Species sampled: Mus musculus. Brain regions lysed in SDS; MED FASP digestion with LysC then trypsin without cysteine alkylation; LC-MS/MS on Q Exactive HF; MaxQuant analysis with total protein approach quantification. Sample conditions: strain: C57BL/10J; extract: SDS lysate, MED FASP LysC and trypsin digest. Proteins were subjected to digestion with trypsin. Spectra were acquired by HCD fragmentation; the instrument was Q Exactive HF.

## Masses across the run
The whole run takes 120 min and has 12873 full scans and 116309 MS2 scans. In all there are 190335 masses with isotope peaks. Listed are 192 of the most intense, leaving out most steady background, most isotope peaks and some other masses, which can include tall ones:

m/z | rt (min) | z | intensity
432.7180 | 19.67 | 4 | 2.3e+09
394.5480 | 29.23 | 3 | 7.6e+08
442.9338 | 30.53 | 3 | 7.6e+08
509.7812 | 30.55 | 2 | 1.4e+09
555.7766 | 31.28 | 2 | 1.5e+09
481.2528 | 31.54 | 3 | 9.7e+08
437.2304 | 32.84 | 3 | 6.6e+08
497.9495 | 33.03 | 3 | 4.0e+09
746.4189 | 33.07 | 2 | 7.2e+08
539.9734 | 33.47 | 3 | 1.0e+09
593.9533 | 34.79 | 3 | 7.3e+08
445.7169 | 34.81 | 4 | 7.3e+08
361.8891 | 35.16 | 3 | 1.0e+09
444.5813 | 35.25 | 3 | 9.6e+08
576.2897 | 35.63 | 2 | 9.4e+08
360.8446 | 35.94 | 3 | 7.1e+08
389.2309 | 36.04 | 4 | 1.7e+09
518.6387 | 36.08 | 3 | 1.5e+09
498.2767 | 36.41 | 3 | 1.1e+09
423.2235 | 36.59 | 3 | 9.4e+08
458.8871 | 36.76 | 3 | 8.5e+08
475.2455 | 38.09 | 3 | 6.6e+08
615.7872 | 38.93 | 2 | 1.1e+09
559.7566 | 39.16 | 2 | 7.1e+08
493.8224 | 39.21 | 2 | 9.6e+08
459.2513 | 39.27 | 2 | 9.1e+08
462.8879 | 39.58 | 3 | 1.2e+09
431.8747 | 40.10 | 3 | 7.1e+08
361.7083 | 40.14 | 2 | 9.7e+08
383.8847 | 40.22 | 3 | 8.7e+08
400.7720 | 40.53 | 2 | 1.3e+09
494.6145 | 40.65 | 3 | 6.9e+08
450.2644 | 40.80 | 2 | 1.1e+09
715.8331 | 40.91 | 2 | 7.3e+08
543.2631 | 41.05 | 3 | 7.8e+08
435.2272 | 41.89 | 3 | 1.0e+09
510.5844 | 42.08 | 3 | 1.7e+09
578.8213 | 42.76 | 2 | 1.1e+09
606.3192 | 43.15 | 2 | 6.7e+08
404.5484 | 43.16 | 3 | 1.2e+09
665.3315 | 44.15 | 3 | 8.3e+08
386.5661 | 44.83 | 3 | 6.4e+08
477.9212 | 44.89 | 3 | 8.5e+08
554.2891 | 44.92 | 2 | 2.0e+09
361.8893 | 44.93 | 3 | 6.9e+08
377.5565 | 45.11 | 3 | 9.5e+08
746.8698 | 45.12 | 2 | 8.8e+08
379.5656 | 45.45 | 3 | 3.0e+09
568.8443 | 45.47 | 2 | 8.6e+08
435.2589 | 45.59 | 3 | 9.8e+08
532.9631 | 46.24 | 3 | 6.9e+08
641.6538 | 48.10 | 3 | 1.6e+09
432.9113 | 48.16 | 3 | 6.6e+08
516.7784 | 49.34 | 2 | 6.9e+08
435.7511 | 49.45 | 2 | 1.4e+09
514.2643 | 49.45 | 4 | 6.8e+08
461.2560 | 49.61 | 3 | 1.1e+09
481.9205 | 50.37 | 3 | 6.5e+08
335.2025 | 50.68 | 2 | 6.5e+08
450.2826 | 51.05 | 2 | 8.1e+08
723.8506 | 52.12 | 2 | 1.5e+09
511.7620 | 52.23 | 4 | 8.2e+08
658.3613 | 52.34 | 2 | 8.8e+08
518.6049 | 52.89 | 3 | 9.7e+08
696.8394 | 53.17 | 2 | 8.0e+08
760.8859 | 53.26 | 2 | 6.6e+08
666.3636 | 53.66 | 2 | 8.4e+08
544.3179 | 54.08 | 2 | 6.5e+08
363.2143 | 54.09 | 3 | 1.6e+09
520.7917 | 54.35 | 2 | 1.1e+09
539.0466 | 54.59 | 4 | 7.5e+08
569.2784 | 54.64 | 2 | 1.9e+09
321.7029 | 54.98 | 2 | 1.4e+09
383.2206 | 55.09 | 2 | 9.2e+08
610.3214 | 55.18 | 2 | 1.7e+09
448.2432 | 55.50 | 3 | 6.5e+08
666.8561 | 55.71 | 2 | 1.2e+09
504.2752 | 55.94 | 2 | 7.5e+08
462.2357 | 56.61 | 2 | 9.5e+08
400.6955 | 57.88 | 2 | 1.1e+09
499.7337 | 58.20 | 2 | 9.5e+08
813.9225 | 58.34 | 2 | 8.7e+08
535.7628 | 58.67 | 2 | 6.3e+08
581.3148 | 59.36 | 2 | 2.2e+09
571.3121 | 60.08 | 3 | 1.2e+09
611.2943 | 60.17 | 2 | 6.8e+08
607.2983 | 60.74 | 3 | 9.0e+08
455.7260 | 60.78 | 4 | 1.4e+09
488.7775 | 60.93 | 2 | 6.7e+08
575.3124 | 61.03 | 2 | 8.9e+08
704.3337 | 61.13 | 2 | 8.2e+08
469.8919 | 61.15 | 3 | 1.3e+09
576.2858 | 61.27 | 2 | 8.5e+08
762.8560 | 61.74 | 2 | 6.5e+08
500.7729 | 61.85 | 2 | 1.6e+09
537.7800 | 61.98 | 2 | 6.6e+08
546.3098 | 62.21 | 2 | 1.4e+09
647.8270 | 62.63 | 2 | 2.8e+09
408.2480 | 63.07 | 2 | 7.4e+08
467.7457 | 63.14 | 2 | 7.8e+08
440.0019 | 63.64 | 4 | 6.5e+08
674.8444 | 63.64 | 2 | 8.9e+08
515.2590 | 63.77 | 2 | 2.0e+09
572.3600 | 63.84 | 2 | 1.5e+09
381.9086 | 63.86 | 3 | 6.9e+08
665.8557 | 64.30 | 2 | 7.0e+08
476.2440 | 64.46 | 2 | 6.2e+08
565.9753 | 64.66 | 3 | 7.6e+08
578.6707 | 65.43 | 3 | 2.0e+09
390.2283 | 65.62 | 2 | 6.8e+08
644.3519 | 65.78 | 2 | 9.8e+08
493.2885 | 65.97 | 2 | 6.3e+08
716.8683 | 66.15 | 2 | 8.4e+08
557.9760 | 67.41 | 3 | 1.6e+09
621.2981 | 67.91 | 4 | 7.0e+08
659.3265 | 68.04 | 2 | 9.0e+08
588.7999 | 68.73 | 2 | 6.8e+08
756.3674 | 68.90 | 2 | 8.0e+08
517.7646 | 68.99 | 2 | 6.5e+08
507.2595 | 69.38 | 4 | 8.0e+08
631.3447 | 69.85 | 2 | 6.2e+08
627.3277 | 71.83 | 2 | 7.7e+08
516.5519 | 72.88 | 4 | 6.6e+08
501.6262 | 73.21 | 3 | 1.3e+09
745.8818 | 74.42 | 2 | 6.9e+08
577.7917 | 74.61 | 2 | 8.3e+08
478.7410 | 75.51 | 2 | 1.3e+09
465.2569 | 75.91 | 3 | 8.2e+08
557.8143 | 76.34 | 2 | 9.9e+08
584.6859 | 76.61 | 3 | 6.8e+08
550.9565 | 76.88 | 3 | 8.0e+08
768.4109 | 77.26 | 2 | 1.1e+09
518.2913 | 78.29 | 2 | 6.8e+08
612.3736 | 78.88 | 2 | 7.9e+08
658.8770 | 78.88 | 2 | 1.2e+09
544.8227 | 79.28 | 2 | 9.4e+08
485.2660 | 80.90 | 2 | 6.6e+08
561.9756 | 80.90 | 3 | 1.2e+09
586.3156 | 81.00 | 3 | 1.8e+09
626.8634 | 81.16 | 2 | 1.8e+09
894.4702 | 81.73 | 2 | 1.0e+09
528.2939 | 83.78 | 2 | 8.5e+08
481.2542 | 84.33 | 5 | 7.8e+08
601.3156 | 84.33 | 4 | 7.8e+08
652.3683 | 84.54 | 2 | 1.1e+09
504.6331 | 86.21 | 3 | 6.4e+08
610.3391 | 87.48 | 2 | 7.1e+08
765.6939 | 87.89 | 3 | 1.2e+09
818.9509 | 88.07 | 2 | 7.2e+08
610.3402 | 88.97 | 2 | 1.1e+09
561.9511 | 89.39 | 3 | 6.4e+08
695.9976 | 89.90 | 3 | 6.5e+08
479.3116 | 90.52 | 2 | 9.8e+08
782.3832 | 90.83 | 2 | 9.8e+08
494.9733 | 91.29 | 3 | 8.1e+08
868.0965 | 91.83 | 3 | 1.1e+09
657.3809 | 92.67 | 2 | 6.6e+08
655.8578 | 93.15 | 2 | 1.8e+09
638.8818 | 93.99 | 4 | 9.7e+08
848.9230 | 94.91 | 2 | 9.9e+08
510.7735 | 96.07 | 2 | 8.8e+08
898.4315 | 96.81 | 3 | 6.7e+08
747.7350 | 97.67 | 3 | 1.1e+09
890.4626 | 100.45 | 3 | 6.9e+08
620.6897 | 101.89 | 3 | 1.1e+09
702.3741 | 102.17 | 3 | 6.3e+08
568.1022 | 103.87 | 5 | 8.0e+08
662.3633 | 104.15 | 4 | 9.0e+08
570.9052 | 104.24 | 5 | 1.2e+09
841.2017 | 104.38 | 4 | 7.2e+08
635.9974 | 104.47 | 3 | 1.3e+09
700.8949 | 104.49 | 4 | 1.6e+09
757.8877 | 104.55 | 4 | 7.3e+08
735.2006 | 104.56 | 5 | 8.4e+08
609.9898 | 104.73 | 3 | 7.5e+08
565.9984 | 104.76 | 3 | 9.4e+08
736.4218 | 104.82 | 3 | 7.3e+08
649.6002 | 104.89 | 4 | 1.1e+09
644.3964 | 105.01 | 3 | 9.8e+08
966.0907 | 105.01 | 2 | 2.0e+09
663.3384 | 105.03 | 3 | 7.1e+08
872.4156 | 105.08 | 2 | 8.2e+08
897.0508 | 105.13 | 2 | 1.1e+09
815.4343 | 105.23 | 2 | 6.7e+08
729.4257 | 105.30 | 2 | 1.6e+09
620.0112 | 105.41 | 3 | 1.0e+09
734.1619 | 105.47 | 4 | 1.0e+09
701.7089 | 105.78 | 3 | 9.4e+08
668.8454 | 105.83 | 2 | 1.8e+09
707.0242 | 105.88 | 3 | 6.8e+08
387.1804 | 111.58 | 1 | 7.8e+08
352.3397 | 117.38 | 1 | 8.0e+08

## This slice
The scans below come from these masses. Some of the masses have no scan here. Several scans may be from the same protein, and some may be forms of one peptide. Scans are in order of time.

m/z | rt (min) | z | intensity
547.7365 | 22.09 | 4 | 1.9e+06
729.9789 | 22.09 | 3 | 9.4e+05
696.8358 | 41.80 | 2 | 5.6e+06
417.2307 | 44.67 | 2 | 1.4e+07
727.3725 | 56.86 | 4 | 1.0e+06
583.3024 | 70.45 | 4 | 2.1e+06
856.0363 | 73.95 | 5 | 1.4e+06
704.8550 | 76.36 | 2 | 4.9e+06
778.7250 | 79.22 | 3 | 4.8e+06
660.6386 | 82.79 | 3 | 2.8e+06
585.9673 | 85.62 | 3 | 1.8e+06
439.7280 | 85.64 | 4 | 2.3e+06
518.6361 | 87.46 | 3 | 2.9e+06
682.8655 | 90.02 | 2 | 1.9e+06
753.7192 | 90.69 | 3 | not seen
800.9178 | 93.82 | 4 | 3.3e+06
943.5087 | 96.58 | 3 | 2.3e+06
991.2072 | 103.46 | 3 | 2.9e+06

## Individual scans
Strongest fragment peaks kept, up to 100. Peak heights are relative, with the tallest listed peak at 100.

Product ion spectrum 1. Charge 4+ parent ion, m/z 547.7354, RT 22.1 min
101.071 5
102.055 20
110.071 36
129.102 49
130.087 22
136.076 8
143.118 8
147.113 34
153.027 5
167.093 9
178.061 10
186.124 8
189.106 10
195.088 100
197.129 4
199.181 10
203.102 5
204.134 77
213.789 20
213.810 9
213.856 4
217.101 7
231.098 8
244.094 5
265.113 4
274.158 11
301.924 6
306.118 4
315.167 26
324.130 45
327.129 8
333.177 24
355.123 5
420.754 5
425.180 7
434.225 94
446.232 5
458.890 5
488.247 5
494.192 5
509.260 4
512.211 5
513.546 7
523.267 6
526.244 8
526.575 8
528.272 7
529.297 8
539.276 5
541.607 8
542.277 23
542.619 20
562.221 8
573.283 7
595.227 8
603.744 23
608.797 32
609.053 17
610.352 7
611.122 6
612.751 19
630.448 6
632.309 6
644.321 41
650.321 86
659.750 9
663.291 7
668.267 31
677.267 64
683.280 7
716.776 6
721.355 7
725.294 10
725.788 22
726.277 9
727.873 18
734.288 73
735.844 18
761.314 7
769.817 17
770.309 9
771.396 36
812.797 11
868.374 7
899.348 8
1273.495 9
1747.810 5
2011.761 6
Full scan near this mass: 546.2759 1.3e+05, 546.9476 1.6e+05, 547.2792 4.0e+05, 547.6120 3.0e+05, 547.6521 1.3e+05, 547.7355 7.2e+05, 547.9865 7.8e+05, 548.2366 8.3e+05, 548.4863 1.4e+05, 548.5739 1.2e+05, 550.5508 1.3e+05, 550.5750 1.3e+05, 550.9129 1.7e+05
Peak assignments: {"147.113": "y1", "204.134": "y2", "333.177": "y3", "167.093": "y3++", "434.225": "y4", "274.158": "y5++", "650.321": "y6", "721.355": "y7", "195.088": "b2", "324.130": "b3", "425.180": "b4", "512.211": "b5", "683.280": "b7", "899.348": "b9", "562.221": "b11++", "612.751": "b12++", "677.267": "b13++", "734.288": "b14++", "769.817": "b15++", "513.546": "b15+++", "129.102": "y1-H2O", "130.087": "y1-NH3", "186.124": "y2-H2O", "315.167": "y3-H2O", "529.297": "y5-H2O", "632.309": "y6-H2O", "306.118": "b3-H2O", "494.192": "b5-H2O", "603.744": "b12-H2O++", "668.267": "b13-H2O++", "725.294": "b14-H2O++", "725.788": "b14-NH3++", "812.797": "b16-NH3++", "189.106": "internal CL-CO", "203.102": "internal ET-CO", "217.101": "internal CL", "231.098": "internal ET", "244.094": "internal EN", "102.055": "Imm-E", "110.071": "Imm-H"}
Proposed sequence: GHETSGNTDHSTENACLTEGK
Assignment confidence: near certain
Competing matches: n/a
From: Tectonin beta-propeller repeat-containing protein 1 (Tecpr1, Q80VP0)

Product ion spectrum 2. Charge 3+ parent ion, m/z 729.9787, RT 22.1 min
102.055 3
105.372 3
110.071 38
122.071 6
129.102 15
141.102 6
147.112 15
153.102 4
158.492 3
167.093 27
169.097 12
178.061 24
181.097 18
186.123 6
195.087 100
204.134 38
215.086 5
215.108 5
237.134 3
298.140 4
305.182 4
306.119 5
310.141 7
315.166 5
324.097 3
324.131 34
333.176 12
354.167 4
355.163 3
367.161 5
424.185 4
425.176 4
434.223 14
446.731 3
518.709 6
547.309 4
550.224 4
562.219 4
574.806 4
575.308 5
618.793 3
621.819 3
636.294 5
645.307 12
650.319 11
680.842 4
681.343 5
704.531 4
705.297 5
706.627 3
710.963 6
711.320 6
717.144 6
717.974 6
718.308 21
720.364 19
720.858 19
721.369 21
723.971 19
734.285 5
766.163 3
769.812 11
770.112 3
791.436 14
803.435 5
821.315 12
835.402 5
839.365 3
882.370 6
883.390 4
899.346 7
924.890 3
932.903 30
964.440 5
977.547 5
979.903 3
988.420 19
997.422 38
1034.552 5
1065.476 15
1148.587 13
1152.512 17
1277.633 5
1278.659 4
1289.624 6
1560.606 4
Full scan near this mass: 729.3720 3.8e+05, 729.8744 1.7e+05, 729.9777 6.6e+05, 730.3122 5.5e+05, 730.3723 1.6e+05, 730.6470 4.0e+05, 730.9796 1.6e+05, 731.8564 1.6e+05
Same neutral mass as scan 1, at another charge and at about the same time. Shared peaks include scan 1's b15++, y1, y2, y3, y3++, y4, y6 and y7.
Peak assignments: {"147.112": "y1", "204.134": "y2", "333.176": "y3", "167.093": "y3++", "434.223": "y4", "547.309": "y5", "650.319": "y6", "721.369": "y7", "835.402": "y8", "964.440": "y9", "1065.476": "y10", "1152.512": "y11", "882.370": "y17++", "932.903": "y18++", "997.422": "y19++", "195.087": "b2", "324.131": "b3", "425.176": "b4", "899.346": "b9", "518.709": "b10++", "562.219": "b11++", "734.285": "b14++", "769.812": "b15++", "821.315": "b16++", "129.102": "y1-H2O", "186.123": "y2-H2O", "315.166": "y3-H2O", "636.294": "y12-H2O++", "988.420": "y19-H2O++", "306.119": "b3-H2O", "723.971": "prec-H2O+++", "102.055": "Imm-E", "110.071": "Imm-H"}
Proposed sequence: GHETSGNTDHSTENACLTEGK
Assignment confidence: near certain
Competing matches: n/a
From: Tectonin beta-propeller repeat-containing protein 1 (Tecpr1, Q80VP0)

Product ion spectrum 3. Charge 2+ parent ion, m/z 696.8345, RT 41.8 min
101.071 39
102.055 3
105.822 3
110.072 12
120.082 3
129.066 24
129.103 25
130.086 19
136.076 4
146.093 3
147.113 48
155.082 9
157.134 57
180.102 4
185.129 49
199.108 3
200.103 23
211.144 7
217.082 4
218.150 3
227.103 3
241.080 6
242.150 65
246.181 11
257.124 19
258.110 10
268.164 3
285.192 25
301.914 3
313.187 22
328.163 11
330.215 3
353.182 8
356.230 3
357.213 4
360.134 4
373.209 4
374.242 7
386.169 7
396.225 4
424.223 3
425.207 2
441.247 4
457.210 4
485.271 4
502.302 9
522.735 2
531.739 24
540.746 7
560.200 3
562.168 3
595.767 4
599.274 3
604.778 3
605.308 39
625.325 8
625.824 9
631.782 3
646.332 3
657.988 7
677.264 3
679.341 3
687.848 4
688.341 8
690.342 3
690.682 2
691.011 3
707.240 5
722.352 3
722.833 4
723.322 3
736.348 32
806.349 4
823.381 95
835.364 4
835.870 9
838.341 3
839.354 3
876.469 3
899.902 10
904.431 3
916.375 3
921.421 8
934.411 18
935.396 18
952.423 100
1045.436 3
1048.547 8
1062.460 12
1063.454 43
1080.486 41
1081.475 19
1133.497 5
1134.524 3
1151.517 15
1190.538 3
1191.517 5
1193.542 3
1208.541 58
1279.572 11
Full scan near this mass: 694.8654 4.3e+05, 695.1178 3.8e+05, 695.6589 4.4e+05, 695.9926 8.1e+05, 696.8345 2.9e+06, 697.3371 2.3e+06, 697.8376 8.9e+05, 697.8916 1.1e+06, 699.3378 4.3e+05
Peak assignments: {"147.113": "y1", "246.181": "y2", "374.242": "y3", "502.302": "y4", "605.308": "y5", "736.348": "y6", "823.381": "y7", "952.423": "y8", "1080.486": "y9", "540.746": "y9++", "1151.517": "y10", "1208.541": "y11", "604.778": "y11++", "1279.572": "y12", "185.129": "b2", "242.150": "b3", "313.187": "b4", "441.247": "b5", "129.103": "y1-H2O", "130.086": "y1-NH3", "356.230": "y3-H2O", "357.213": "y3-NH3", "485.271": "y4-NH3", "806.349": "y7-NH3", "934.411": "y8-H2O", "935.396": "y8-NH3", "1063.454": "y9-NH3", "531.739": "y9-H2O++", "1190.538": "y11-H2O", "1191.517": "y11-NH3", "595.767": "y11-H2O++", "631.782": "y12-NH3++", "424.223": "b5-NH3", "157.134": "a2", "285.192": "a4", "129.066": "internal AG", "200.103": "internal AQ", "217.082": "internal ES", "257.124": "internal QQ", "258.110": "internal QE", "328.163": "internal AGAQ", "360.134": "internal CQQ", "386.169": "internal GAQE", "101.071": "Imm-Q", "102.055": "Imm-E"}
Proposed sequence: LAGAQESMCQQVK
Assignment confidence: near certain
Competing matches: n/a
From: Huntingtin-interacting protein 1 (Hip1, Q8VD75)

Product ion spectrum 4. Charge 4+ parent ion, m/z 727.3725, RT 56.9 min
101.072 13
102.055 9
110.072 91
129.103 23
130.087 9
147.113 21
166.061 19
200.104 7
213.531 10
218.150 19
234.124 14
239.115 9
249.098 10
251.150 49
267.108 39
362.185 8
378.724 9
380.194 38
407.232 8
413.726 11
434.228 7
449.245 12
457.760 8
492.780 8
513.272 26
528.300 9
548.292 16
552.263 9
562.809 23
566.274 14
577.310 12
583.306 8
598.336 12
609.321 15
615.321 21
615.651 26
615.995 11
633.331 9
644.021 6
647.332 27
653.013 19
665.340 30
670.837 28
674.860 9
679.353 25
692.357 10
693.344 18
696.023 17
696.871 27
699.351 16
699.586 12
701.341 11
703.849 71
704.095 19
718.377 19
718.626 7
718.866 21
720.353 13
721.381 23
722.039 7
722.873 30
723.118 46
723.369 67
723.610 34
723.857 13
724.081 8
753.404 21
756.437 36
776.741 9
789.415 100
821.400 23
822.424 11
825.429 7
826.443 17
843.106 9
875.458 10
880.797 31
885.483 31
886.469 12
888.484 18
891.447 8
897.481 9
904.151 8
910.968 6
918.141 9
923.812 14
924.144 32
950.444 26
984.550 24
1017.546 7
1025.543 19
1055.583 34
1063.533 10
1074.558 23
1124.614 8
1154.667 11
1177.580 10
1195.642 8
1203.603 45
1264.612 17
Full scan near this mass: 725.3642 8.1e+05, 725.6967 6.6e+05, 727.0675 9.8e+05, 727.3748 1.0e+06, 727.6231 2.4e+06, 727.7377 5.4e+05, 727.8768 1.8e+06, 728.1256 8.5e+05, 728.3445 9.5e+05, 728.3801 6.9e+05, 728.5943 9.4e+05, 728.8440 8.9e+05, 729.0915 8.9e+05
Peak assignments: {"147.113": "y1", "218.150": "y2", "434.228": "y4", "633.331": "y6", "720.353": "y7", "821.400": "y8", "950.444": "y9", "1063.533": "y10", "1177.580": "y11", "1264.612": "y12", "701.341": "y13++", "843.106": "y23+++", "880.797": "y24+++", "923.812": "y25+++", "267.108": "b2", "380.194": "b3", "583.306": "b10++", "647.332": "b11++", "696.871": "b12++", "753.404": "b13++", "548.292": "b14+++", "577.310": "b15+++", "615.321": "b16+++", "653.013": "b17+++", "696.023": "b18+++", "129.103": "y1-H2O", "130.087": "y1-NH3", "249.098": "b2-H2O", "362.185": "b3-H2O", "239.115": "a2", "722.873": "prec-H2O++++", "723.118": "prec-NH3++++", "101.072": "Imm-Q", "102.055": "Imm-E", "110.072": "Imm-H", "615.651": "b16+++ M+1", "723.369": "prec-NH3++++ M+1", "924.144": "y25+++ M+1"}
Proposed sequence: HELATSRQELQVLHSNLETSAQSEAK
Assignment confidence: near certain
Competing matches: n/a
From: Huntingtin-interacting protein 1 (Hip1, Q8VD75)
Further peaks fit a co-eluting peptide: QRVAELEAQVAVEPVRAGEK (3+, m/z 727.07): y7 756.437, b7 826.443, y8 885.483, b8 897.481, y9 984.550, b9 1025.543, y10 1055.583, b10 1124.614, b11 1195.642

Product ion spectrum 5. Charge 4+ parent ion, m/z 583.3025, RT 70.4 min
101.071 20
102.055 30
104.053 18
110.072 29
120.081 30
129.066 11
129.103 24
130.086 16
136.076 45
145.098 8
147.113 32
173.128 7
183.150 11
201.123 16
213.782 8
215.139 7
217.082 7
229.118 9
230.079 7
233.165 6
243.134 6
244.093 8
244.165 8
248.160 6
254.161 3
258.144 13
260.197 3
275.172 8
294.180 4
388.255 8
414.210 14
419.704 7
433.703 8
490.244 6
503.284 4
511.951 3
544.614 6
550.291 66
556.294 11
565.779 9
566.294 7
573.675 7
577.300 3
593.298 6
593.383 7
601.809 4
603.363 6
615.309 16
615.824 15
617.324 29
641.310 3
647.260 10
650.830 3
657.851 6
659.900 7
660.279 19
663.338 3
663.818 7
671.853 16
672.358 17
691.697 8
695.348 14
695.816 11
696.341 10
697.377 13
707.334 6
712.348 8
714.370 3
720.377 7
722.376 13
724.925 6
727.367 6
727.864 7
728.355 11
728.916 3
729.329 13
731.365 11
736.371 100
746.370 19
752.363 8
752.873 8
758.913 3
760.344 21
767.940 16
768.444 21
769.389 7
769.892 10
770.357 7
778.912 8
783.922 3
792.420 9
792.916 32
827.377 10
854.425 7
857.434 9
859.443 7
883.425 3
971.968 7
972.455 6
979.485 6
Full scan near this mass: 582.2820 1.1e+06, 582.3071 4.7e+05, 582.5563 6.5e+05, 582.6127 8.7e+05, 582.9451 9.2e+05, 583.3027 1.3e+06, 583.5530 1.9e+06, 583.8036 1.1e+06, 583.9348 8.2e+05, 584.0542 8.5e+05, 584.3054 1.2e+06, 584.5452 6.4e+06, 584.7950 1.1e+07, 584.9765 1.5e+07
Peak assignments: {"147.113": "y1", "275.172": "y2", "388.255": "y3", "503.284": "y4", "617.324": "y5", "746.370": "y6", "414.210": "b3", "660.279": "b5", "615.309": "b10++", "671.853": "b11++", "736.371": "b12++", "792.916": "b13++", "857.434": "b14++", "971.968": "b16++", "129.103": "y1-H2O", "130.086": "y1-NH3", "258.144": "y2-NH3", "728.355": "y6-H2O", "663.338": "b11-NH3++", "727.367": "b12-H2O++", "727.864": "b12-NH3++", "101.071": "Imm-Q", "102.055": "Imm-E", "104.053": "Imm-M", "672.358": "b11++ M+1"}
Proposed sequence: RQEMDSQVRVLELENDLQK
Assignment confidence: near certain
Competing matches: n/a
From: Huntingtin-interacting protein 1 (Hip1, Q8VD75)

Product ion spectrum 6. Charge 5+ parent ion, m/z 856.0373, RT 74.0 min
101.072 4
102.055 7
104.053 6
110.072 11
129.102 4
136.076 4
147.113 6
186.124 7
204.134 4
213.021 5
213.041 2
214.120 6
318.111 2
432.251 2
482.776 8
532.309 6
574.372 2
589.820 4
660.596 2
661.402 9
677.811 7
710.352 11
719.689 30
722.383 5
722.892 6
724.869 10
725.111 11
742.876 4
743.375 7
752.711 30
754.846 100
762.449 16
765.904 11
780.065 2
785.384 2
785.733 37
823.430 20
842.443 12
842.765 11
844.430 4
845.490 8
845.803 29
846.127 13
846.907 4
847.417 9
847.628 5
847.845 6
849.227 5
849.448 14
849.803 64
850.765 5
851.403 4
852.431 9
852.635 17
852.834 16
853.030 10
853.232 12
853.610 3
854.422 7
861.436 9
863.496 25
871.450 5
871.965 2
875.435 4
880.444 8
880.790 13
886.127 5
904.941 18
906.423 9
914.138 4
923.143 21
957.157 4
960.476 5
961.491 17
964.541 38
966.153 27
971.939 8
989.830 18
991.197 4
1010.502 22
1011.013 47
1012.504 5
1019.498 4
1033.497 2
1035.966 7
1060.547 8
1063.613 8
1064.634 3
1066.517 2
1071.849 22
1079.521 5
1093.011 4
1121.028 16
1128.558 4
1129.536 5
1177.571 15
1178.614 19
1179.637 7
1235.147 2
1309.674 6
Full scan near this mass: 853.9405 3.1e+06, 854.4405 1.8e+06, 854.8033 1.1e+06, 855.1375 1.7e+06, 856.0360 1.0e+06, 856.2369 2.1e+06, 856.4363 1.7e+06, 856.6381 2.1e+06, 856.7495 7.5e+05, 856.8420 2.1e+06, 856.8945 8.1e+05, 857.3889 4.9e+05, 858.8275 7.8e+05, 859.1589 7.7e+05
Peak assignments: {"147.113": "y1", "204.134": "y2", "574.372": "y5", "661.402": "y6", "762.449": "y7", "863.496": "y8", "432.251": "y8++", "964.541": "y9", "482.776": "y9++", "1063.613": "y10", "532.309": "y10++", "1178.614": "y11", "589.820": "y11++", "1309.674": "y12", "904.941": "y18++", "961.491": "y19++", "1011.013": "y20++", "1060.547": "y21++", "722.383": "b13++", "765.904": "b14++", "871.450": "b16++", "1010.502": "b18++", "719.689": "b19+++", "1128.558": "b20++", "752.711": "b20+++", "785.733": "b21+++", "823.430": "b22+++", "842.443": "b23+++", "861.436": "b24+++", "880.444": "b25+++", "923.143": "b26+++", "966.153": "b27+++", "989.830": "b28+++", "1033.497": "b29+++", "1071.849": "b30+++", "129.102": "y1-H2O", "186.124": "y2-H2O", "845.490": "y8-H2O", "1177.571": "y23-H2O++", "852.431": "prec-H2O^5", "852.635": "prec-NH3^5", "214.120": "internal VN", "318.111": "internal AMD", "101.072": "Imm-Q", "102.055": "Imm-E", "104.053": "Imm-M", "110.072": "Imm-H", "136.076": "Imm-Y", "852.834": "prec-NH3^5 M+1", "853.030": "prec-NH3^5 M+2", "853.232": "prec-NH3^5 M+3"}
Proposed sequence: TFRTERPVNSAALSPNYDHVVLGGGQEAMDVTTTSTRIGK
Assignment confidence: near certain
Competing matches: n/a
From: Eukaryotic translation initiation factor 3 subunit I (Eif3i, Q9QZD9)

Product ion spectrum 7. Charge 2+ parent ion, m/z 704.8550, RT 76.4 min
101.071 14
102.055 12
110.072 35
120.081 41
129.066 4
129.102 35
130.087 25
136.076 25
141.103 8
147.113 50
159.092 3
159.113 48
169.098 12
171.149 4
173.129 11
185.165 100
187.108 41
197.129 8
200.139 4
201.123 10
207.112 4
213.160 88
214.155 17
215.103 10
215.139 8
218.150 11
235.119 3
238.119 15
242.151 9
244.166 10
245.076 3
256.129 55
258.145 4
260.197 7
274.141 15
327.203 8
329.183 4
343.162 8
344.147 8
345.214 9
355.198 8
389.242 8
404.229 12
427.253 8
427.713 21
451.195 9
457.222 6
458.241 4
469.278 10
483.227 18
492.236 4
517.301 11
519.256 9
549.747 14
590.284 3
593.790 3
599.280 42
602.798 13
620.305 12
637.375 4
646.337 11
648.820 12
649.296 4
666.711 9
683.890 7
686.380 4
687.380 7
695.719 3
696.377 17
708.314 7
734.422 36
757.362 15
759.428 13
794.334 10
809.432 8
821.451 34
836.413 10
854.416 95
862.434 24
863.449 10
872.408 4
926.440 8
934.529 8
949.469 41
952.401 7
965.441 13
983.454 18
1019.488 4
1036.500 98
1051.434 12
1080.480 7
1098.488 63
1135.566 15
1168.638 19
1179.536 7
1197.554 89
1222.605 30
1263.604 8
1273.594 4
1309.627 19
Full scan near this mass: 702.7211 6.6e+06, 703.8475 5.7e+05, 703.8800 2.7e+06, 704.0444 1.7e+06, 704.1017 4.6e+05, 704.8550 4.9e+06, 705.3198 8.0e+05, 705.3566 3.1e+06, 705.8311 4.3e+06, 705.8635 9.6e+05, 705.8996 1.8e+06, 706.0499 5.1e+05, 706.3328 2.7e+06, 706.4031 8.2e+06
Peak assignments: {"147.113": "y1", "389.242": "y3", "517.301": "y4", "646.337": "y5", "759.428": "y6", "862.434": "y7", "949.469": "y8", "1036.500": "y9", "1135.566": "y10", "1222.605": "y11", "1309.627": "y12", "187.108": "b2", "274.141": "b3", "129.102": "y1-H2O", "130.087": "y1-NH3", "258.145": "y2-H2O", "1019.488": "y9-NH3", "602.798": "y11-H2O++", "169.098": "b2-H2O", "256.129": "b3-H2O", "355.198": "b4-H2O", "159.113": "a2", "101.071": "Imm-Q", "102.055": "Imm-E"}
Proposed sequence: VSSVSSCLEQLEK
Assignment confidence: near certain
Competing matches: n/a
From: Huntingtin-interacting protein 1 (Hip1, Q8VD75)

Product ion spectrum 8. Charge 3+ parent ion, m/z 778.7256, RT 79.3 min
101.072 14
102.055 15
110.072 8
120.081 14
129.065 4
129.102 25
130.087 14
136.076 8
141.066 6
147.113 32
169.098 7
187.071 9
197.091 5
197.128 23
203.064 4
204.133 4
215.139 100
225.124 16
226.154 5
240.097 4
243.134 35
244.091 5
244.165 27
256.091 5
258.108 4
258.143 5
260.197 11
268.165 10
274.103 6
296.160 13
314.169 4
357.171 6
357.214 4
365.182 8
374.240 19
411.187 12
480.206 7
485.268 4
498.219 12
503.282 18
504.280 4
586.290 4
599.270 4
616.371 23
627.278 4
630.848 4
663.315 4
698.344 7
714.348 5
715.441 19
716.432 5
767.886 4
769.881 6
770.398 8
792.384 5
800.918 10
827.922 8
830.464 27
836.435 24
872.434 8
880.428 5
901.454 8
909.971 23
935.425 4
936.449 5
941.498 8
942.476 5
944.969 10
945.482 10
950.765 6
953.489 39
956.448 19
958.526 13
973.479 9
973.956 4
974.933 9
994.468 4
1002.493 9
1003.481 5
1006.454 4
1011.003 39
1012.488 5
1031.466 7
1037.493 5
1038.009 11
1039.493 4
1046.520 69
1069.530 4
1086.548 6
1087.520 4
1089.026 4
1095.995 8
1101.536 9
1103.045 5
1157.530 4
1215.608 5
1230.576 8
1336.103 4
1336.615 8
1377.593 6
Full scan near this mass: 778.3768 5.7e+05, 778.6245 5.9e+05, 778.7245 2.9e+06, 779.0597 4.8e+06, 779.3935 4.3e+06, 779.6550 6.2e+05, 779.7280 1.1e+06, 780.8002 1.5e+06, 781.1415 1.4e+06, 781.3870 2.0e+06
Peak assignments: {"147.113": "y1", "260.197": "y2", "374.240": "y3", "503.282": "y4", "616.371": "y5", "715.441": "y6", "830.464": "y7", "958.526": "y8", "800.918": "y13++", "836.435": "y14++", "909.971": "y15++", "953.489": "y16++", "1011.003": "y17++", "1046.520": "y18++", "243.134": "b2", "314.169": "b3", "129.102": "y1-H2O", "130.087": "y1-NH3", "357.214": "y3-NH3", "485.268": "y4-H2O", "941.498": "y8-NH3", "714.348": "y12-NH3++", "827.922": "y14-NH3++", "901.454": "y15-NH3++", "944.969": "y16-NH3++", "1002.493": "y17-NH3++", "1038.009": "y18-NH3++", "225.124": "b2-H2O", "296.160": "b3-H2O", "411.187": "b4-H2O", "498.219": "b5-H2O", "872.434": "b8-H2O", "973.479": "b9-H2O", "1101.536": "b10-H2O", "1230.576": "b11-H2O", "102.055": "a1", "215.139": "a2", "187.071": "internal AD", "203.064": "internal DS", "240.097": "internal QE-H2O", "244.091": "internal QD", "256.091": "internal ADS-H2O", "258.108": "internal QE", "274.103": "internal ADS", "101.072": "Imm-Q", "120.081": "Imm-F"}
Proposed sequence: ELADSFARTQEQQDVLENLK
Assignment confidence: near certain
Competing matches: n/a
From: Huntingtin-interacting protein 1 (Hip1, Q8VD75)

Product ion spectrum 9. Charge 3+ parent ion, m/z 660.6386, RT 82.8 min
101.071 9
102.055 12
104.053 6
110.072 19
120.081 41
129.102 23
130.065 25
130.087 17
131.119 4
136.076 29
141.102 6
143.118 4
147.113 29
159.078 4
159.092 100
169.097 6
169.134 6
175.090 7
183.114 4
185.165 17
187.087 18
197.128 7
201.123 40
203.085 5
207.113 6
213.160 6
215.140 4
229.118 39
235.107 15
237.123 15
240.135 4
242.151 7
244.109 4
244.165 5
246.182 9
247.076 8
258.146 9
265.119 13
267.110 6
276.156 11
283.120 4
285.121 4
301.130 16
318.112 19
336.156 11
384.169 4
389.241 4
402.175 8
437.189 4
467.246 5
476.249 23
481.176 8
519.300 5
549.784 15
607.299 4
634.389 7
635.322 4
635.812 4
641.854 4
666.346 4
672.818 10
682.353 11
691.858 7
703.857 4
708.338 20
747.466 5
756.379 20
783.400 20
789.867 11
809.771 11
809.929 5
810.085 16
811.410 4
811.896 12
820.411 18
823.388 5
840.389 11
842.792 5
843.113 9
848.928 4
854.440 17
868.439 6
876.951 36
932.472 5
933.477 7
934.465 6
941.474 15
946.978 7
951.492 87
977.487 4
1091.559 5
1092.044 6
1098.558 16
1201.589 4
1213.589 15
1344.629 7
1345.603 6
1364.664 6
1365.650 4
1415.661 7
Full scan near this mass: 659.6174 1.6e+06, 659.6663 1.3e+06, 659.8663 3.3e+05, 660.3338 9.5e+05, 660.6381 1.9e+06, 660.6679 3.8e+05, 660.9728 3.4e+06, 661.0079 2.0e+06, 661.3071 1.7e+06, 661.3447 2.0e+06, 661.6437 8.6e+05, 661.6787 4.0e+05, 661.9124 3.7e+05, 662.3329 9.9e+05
Peak assignments: {"147.113": "y1", "682.353": "y5", "783.400": "y6", "854.440": "y7", "951.492": "y8", "476.249": "y8++", "1098.558": "y9", "549.784": "y9++", "1213.589": "y10", "607.299": "y10++", "1344.629": "y11", "672.818": "y11++", "1415.661": "y12", "708.338": "y12++", "789.867": "y13++", "840.389": "y14++", "301.130": "b3", "402.175": "b4", "129.102": "y1-H2O", "130.087": "y1-NH3", "933.477": "y8-H2O", "934.465": "y8-NH3", "467.246": "y8-H2O++", "283.120": "b3-H2O", "384.169": "b4-H2O", "141.102": "internal PA-CO", "169.097": "internal PA", "175.090": "internal AM-CO", "203.085": "internal AM", "207.113": "internal YA-CO", "235.107": "internal YA", "237.123": "internal TY-CO", "244.109": "internal GW", "247.076": "internal MD", "265.119": "internal TY", "318.112": "internal AMD", "336.156": "internal TYA", "481.176": "internal YAMD", "104.053": "Imm-M", "120.081": "Imm-F", "136.076": "Imm-Y", "159.092": "Imm-W"}
Proposed sequence: GGWTYAMDFPATYTRDK
Assignment confidence: near certain
Competing matches: n/a
From: Tectonin beta-propeller repeat-containing protein 1 (Tecpr1, Q80VP0)

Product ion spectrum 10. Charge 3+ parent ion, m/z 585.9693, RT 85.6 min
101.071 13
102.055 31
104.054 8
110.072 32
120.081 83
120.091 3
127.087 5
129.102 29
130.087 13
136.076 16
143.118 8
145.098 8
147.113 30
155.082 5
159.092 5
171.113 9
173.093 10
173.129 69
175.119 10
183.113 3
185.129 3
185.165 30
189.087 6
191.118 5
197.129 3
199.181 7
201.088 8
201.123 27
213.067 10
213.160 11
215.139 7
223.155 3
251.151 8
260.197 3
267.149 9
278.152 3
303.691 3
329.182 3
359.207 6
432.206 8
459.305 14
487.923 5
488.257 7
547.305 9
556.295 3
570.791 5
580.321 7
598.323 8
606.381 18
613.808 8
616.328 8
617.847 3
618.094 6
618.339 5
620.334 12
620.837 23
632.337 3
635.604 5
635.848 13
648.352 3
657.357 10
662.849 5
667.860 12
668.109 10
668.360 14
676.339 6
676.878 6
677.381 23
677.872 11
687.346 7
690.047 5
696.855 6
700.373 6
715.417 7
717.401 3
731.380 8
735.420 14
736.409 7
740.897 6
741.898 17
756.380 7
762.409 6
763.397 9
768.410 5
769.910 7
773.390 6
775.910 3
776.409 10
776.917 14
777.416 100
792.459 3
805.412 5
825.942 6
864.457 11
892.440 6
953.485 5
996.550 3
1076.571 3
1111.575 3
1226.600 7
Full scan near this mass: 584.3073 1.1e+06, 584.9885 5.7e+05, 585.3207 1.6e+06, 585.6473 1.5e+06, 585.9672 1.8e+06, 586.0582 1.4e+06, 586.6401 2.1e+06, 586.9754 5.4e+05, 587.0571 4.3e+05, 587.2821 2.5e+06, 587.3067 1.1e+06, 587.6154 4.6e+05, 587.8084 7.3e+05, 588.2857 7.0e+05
Peak assignments: {"147.113": "y1", "459.305": "y4", "606.381": "y5", "303.691": "y5++", "735.420": "y6", "864.457": "y7", "570.791": "y9++", "662.849": "y11++", "731.380": "y12++", "487.923": "y12+++", "432.206": "b3", "616.328": "b5", "763.397": "b6", "892.440": "b7", "129.102": "y1-H2O", "130.087": "y1-NH3", "717.401": "y6-H2O", "359.207": "y6-H2O++", "488.257": "y8-H2O++", "598.323": "b5-H2O", "267.149": "a2", "102.055": "Imm-E", "110.072": "Imm-H", "120.081": "Imm-F"}
Proposed sequence: FFHLAFEEEFGRVK
Assignment confidence: near certain
Competing matches: n/a
From: Eukaryotic translation initiation factor 3 subunit I (Eif3i, Q9QZD9)

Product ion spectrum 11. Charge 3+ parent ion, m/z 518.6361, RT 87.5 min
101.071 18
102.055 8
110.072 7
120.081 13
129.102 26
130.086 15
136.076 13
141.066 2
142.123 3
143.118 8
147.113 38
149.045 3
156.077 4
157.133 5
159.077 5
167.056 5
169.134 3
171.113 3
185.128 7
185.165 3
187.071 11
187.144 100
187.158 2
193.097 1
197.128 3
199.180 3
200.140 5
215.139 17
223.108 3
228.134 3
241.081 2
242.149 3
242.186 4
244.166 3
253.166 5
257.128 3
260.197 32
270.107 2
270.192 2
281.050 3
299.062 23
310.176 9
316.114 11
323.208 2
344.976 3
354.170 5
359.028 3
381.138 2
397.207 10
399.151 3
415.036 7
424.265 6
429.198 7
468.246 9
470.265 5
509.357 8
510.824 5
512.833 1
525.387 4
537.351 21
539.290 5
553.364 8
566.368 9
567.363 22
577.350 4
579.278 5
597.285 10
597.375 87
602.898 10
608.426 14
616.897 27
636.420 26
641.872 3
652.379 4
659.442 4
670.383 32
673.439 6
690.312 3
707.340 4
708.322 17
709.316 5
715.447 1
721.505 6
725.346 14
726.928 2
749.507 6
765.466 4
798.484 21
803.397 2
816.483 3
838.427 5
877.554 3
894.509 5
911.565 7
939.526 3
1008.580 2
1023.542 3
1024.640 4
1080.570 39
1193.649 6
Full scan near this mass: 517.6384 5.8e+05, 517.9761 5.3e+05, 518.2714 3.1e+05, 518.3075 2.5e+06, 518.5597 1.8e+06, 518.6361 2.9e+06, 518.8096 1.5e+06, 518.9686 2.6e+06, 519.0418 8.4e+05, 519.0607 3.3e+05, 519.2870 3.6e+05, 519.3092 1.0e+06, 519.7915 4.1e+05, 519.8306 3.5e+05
Peak assignments: {"147.113": "y1", "260.197": "y2", "798.484": "y7", "911.565": "y8", "512.833": "y9++", "577.350": "y10++", "641.872": "y11++", "670.383": "y12++", "726.928": "y13++", "215.139": "b2", "129.102": "y1-H2O", "130.086": "y1-NH3", "242.186": "y2-H2O", "197.128": "b2-H2O", "187.144": "a2", "244.166": "a3", "316.114": "internal GEE", "424.265": "internal LPRG", "429.198": "internal LGEE", "539.290": "internal PRGLD", "652.379": "internal PRGLDI", "102.055": "Imm-E"}
Proposed sequence: TLGEELLPRGLDIK
Assignment confidence: near certain
Competing matches: n/a
From: Huntingtin-interacting protein 1 (Hip1, Q8VD75)
Further peaks fit a co-eluting peptide: IRIVDPRLGIVLQEASYK (4+, m/z 518.31): b2 270.192, y2 310.176, y3 397.207, y4 468.246, y5 597.285, b5 597.375, y6 725.346, y7 838.427

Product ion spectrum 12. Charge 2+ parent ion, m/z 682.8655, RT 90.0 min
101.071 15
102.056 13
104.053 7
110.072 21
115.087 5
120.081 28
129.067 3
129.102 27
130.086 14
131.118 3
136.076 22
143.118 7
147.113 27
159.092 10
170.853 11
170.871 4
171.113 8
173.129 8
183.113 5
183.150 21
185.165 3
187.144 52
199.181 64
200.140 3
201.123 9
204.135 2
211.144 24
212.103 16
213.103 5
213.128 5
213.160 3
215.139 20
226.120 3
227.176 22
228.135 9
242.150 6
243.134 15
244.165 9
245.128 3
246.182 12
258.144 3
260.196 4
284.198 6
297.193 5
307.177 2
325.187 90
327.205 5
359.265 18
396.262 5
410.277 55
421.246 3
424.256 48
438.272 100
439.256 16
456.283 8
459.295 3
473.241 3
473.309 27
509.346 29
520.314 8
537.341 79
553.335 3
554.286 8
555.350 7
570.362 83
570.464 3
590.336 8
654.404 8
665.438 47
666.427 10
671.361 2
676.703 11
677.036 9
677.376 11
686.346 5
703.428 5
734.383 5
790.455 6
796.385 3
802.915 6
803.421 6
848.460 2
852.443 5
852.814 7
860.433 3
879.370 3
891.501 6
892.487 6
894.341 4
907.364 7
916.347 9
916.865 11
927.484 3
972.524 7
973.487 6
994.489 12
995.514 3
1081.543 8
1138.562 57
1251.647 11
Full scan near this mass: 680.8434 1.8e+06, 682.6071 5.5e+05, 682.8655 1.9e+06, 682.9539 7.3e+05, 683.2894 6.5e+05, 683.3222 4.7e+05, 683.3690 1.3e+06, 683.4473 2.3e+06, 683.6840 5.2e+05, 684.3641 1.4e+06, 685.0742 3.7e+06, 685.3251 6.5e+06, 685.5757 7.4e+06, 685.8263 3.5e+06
Peak assignments: {"147.113": "y1", "260.196": "y2", "459.295": "y4", "590.336": "y5", "703.428": "y6", "790.455": "y7", "891.501": "y8", "1081.543": "y10", "1138.562": "y11", "1251.647": "y12", "227.176": "b2", "284.198": "b3", "129.102": "y1-H2O", "130.086": "y1-NH3", "199.181": "a2", "101.071": "Imm-Q", "104.053": "Imm-M"}
Proposed sequence: ILGSCTSLMQAIK
Assignment confidence: very likely
Competing matches: n/a
From: Huntingtin-interacting protein 1 (Hip1, Q8VD75)

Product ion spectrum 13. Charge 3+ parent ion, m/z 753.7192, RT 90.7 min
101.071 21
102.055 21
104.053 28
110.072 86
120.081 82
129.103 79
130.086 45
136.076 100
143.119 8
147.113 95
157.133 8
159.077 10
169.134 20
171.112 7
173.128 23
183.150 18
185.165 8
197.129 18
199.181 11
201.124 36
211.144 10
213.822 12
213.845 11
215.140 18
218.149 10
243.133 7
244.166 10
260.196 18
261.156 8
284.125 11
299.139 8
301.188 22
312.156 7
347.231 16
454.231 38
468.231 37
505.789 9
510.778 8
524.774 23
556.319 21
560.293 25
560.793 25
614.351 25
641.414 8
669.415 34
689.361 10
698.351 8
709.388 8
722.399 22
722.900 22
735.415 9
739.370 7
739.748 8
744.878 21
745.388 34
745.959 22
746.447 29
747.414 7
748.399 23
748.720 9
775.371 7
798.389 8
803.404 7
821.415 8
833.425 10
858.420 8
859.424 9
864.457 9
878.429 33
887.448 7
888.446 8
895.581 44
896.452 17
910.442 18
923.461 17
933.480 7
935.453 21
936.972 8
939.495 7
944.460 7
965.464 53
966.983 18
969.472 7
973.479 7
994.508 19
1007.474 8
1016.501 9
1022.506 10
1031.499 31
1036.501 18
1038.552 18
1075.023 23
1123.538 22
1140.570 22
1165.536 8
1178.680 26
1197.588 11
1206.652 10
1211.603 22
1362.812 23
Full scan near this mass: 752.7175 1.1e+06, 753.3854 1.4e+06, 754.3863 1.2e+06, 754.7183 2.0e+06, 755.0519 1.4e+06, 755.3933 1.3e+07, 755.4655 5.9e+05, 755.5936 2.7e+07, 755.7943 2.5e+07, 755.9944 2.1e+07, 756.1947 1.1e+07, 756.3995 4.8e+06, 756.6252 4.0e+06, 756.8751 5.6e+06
Compared with scan 10, this peptide measures about 503.25 Da heavier. Shared peaks include scan 10's y1, y6 and y7. Shifted by that mass: that scan's b3 to 935.453 (b7 here).
Peak assignments: {"147.113": "y1", "735.415": "y6", "864.457": "y7", "1140.570": "y9", "1211.603": "y10", "798.389": "b6", "935.453": "b7", "468.231": "b7++", "524.774": "b8++", "560.293": "b9++", "698.351": "b11++", "1007.474": "b16++", "129.103": "y1-H2O", "130.086": "y1-NH3", "1123.538": "y9-NH3", "1031.499": "b8-NH3", "102.055": "Imm-E", "110.072": "Imm-H", "120.081": "Imm-F", "560.793": "b9++ M+1"}
Proposed sequence: FEARFFHLAFEEEFGRVK
Assignment confidence: near certain
Competing matches: n/a
From: Eukaryotic translation initiation factor 3 subunit I (Eif3i, Q9QZD9)

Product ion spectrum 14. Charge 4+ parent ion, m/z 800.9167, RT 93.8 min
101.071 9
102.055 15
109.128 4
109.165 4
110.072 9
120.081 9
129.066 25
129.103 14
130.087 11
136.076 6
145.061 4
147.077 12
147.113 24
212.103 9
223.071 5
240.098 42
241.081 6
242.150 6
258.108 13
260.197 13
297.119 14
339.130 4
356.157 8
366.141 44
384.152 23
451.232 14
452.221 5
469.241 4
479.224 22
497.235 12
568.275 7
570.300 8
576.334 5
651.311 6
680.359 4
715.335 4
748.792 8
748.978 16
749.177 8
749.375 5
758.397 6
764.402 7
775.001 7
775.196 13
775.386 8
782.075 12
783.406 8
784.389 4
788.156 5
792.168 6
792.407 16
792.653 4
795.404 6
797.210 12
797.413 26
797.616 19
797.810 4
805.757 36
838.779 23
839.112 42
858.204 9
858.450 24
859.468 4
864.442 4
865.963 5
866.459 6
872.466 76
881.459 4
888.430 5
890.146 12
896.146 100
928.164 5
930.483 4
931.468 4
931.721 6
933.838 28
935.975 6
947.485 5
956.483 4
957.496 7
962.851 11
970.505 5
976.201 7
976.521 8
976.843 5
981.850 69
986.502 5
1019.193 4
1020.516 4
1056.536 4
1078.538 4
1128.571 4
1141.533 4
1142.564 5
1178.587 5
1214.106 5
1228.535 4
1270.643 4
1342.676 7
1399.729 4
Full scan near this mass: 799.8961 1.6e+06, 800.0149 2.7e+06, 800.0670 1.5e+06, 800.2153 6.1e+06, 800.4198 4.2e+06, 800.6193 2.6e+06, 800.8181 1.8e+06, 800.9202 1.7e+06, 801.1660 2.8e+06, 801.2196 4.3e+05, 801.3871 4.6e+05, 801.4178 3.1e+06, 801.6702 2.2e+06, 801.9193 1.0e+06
Peak assignments: {"147.113": "y1", "260.197": "y2", "576.334": "y5", "865.963": "y15++", "930.483": "y16++", "758.397": "y19+++", "782.075": "y20+++", "805.757": "y21+++", "838.779": "y22+++", "872.466": "y23+++", "896.146": "y24+++", "933.838": "y25+++", "962.851": "y26+++", "981.850": "y27+++", "258.108": "b2", "1056.536": "b11", "935.975": "b18++", "129.103": "y1-H2O", "130.087": "y1-NH3", "986.502": "y17-NH3++", "1128.571": "y19-NH3++", "240.098": "b2-H2O", "241.081": "b2-NH3", "297.119": "b3-H2O", "384.152": "b4-H2O", "497.235": "b5-H2O", "568.275": "b6-H2O", "102.055": "a1", "145.061": "internal GS", "242.150": "internal QL", "101.071": "Imm-Q", "839.112": "y22+++ M+1", "866.459": "y15++ M+1"}
Proposed sequence: EQGSLATVAAQREEELSALRDQLESTQIK
Assignment confidence: near certain
Competing matches: n/a
From: Huntingtin-interacting protein 1 (Hip1, Q8VD75)

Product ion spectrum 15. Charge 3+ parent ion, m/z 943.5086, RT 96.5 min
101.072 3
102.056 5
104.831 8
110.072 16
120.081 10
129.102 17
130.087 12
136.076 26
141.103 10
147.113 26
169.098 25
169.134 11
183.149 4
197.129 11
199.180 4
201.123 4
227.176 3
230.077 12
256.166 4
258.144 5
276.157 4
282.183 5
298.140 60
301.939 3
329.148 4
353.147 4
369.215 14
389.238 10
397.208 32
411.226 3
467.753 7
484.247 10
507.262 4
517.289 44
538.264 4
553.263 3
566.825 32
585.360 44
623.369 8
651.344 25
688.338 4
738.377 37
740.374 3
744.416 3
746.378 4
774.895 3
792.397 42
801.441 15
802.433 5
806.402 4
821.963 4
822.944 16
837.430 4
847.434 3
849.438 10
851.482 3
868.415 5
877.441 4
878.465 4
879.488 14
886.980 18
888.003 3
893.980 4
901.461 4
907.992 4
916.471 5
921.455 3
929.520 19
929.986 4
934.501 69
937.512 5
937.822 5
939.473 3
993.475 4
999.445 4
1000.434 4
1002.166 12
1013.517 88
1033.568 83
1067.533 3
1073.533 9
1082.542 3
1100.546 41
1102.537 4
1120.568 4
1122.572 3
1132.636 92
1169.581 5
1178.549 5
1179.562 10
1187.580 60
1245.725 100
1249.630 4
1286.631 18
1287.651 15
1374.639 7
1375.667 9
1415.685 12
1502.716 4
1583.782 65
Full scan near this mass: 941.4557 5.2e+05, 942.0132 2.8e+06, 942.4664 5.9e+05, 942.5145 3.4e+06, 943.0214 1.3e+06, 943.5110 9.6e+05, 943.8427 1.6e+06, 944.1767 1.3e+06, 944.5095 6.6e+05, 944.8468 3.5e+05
Peak assignments: {"147.113": "y1", "276.157": "y2", "389.238": "y3", "585.360": "y5", "801.441": "y7", "916.471": "y8", "1013.517": "y9", "507.262": "y9++", "1100.546": "y10", "1187.580": "y11", "1286.631": "y12", "1415.685": "y13", "1583.782": "y15", "792.397": "y15++", "538.264": "b5", "651.344": "b6", "738.377": "b7", "934.501": "b9", "467.753": "b9++", "1033.568": "b10", "517.289": "b10++", "1132.636": "b11", "566.825": "b11++", "1245.725": "b12", "623.369": "b12++", "1122.572": "b22++", "129.102": "y1-H2O", "130.087": "y1-NH3", "258.144": "y2-H2O", "1082.542": "y10-H2O", "1169.581": "y11-H2O", "937.512": "prec-H2O+++", "937.822": "prec-NH3+++", "141.103": "internal PA-CO", "169.098": "internal PA", "169.134": "internal PV-CO", "197.129": "internal PV", "201.123": "internal LS", "282.183": "internal IPA", "298.140": "internal PAE", "397.208": "internal PAEV", "411.226": "internal IPAE", "102.056": "Imm-E", "110.072": "Imm-H"}
Proposed sequence: ALSEHISPVVVIPAEVSSPDSEPVLEK
Assignment confidence: near certain
Competing matches: n/a
From: Huntingtin-interacting protein 1 (Hip1, Q8VD75)

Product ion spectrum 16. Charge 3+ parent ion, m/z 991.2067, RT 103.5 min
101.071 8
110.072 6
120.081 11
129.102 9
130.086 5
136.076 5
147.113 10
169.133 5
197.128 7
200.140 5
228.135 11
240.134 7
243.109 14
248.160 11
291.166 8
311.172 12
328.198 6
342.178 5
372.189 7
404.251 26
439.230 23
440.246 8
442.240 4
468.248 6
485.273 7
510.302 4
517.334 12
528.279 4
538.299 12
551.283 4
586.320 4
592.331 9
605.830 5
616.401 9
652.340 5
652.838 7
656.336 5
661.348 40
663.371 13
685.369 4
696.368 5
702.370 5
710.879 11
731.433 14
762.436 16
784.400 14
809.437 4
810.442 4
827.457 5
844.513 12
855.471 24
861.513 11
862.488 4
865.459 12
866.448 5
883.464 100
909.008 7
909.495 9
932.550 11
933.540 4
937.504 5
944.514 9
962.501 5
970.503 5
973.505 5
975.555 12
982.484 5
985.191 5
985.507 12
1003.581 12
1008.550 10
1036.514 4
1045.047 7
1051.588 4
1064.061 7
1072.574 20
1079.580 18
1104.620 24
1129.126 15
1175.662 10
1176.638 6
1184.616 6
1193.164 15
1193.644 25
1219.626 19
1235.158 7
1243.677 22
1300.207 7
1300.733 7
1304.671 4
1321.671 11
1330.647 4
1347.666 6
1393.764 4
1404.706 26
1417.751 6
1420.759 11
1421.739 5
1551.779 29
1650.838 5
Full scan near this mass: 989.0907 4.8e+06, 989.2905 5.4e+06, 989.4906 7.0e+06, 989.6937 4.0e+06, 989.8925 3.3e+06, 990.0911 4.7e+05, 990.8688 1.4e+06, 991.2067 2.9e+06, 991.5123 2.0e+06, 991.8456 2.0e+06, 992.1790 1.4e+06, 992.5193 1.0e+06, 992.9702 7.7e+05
Peak assignments: {"147.113": "y1", "291.166": "y3", "404.251": "y4", "592.331": "y6", "663.371": "y7", "762.436": "y8", "861.513": "y9", "932.550": "y10", "1003.581": "y11", "1104.620": "y12", "1175.662": "y13", "1417.751": "y15", "909.008": "y19++", "944.514": "y20++", "1008.550": "y21++", "1072.574": "y22++", "1129.126": "y23++", "1193.164": "y24++", "1243.677": "y25++", "1300.207": "y26++", "372.189": "b4", "485.273": "b5", "586.320": "b6", "827.457": "b8", "129.102": "y1-H2O", "130.086": "y1-NH3", "1064.061": "y22-NH3++", "1184.616": "y24-NH3++", "1235.158": "y25-NH3++", "240.134": "b3-H2O", "468.248": "b5-NH3", "696.368": "b7-H2O", "809.437": "b8-H2O", "810.442": "b8-NH3", "937.504": "b9-H2O", "1650.838": "b16-NH3", "985.191": "prec-NH3+++", "342.178": "internal VNQ", "101.071": "Imm-Q"}
Proposed sequence: GSLNLTQLQQASRGVNQATAAVVASTISGK isolated at M+1
Assignment confidence: near certain
Competing matches: n/a
From: Huntingtin-interacting protein 1 (Hip1, Q8VD75)

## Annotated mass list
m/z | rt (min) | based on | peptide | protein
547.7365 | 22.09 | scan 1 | GHETSGNTDHSTENACLTEGK | Tecpr1
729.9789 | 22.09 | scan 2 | GHETSGNTDHSTENACLTEGK | Tecpr1
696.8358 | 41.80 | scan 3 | LAGAQESMCQQVK | Hip1
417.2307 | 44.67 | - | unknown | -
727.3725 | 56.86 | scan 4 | HELATSRQELQVLHSNLETSAQSEAK | Hip1
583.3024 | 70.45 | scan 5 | RQEMDSQVRVLELENDLQK | Hip1
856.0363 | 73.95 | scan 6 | TFRTERPVNSAALSPNYDHVVLGGGQEAMDVTTTSTRIGK | Eif3i
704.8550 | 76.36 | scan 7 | VSSVSSCLEQLEK | Hip1
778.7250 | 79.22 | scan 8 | ELADSFARTQEQQDVLENLK | Hip1
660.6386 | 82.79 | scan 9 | GGWTYAMDFPATYTRDK | Tecpr1
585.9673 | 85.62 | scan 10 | FFHLAFEEEFGRVK | Eif3i
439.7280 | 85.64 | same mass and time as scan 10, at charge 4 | FFHLAFEEEFGRVK | Eif3i
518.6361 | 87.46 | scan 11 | TLGEELLPRGLDIK | Hip1
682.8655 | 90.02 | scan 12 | ILGSCTSLMQAIK | Hip1
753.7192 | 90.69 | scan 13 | FEARFFHLAFEEEFGRVK | Eif3i
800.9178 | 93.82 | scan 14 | EQGSLATVAAQREEELSALRDQLESTQIK | Hip1
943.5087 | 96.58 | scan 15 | ALSEHISPVVVIPAEVSSPDSEPVLEK | Hip1
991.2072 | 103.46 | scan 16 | GSLNLTQLQQASRGVNQATAAVVASTISGK isolated at M+1 | Hip1

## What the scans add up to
- Scans 1, 2 and 9: 2 peptides of Tectonin beta-propeller repeat-containing protein 1 (Tecpr1, Q80VP0). These scans cover residues 136-152 and 448-468 of its 1166 residues.
- Scans 3, 4, 5, 7, 8, 11, 12, 14, 15 and 16: 10 peptides of Huntingtin-interacting protein 1 (Hip1, Q8VD75). These scans cover residues 303-329, 512-557, 568-609, 653-665, 754-767, 815-827, 920-949 and 970-988 of its 1029 residues.
- Scans 6, 10 and 13: 3 peptides of Eukaryotic translation initiation factor 3 subunit I (Eif3i, Q9QZD9). These scans cover residues 225-282 of its 325 residues.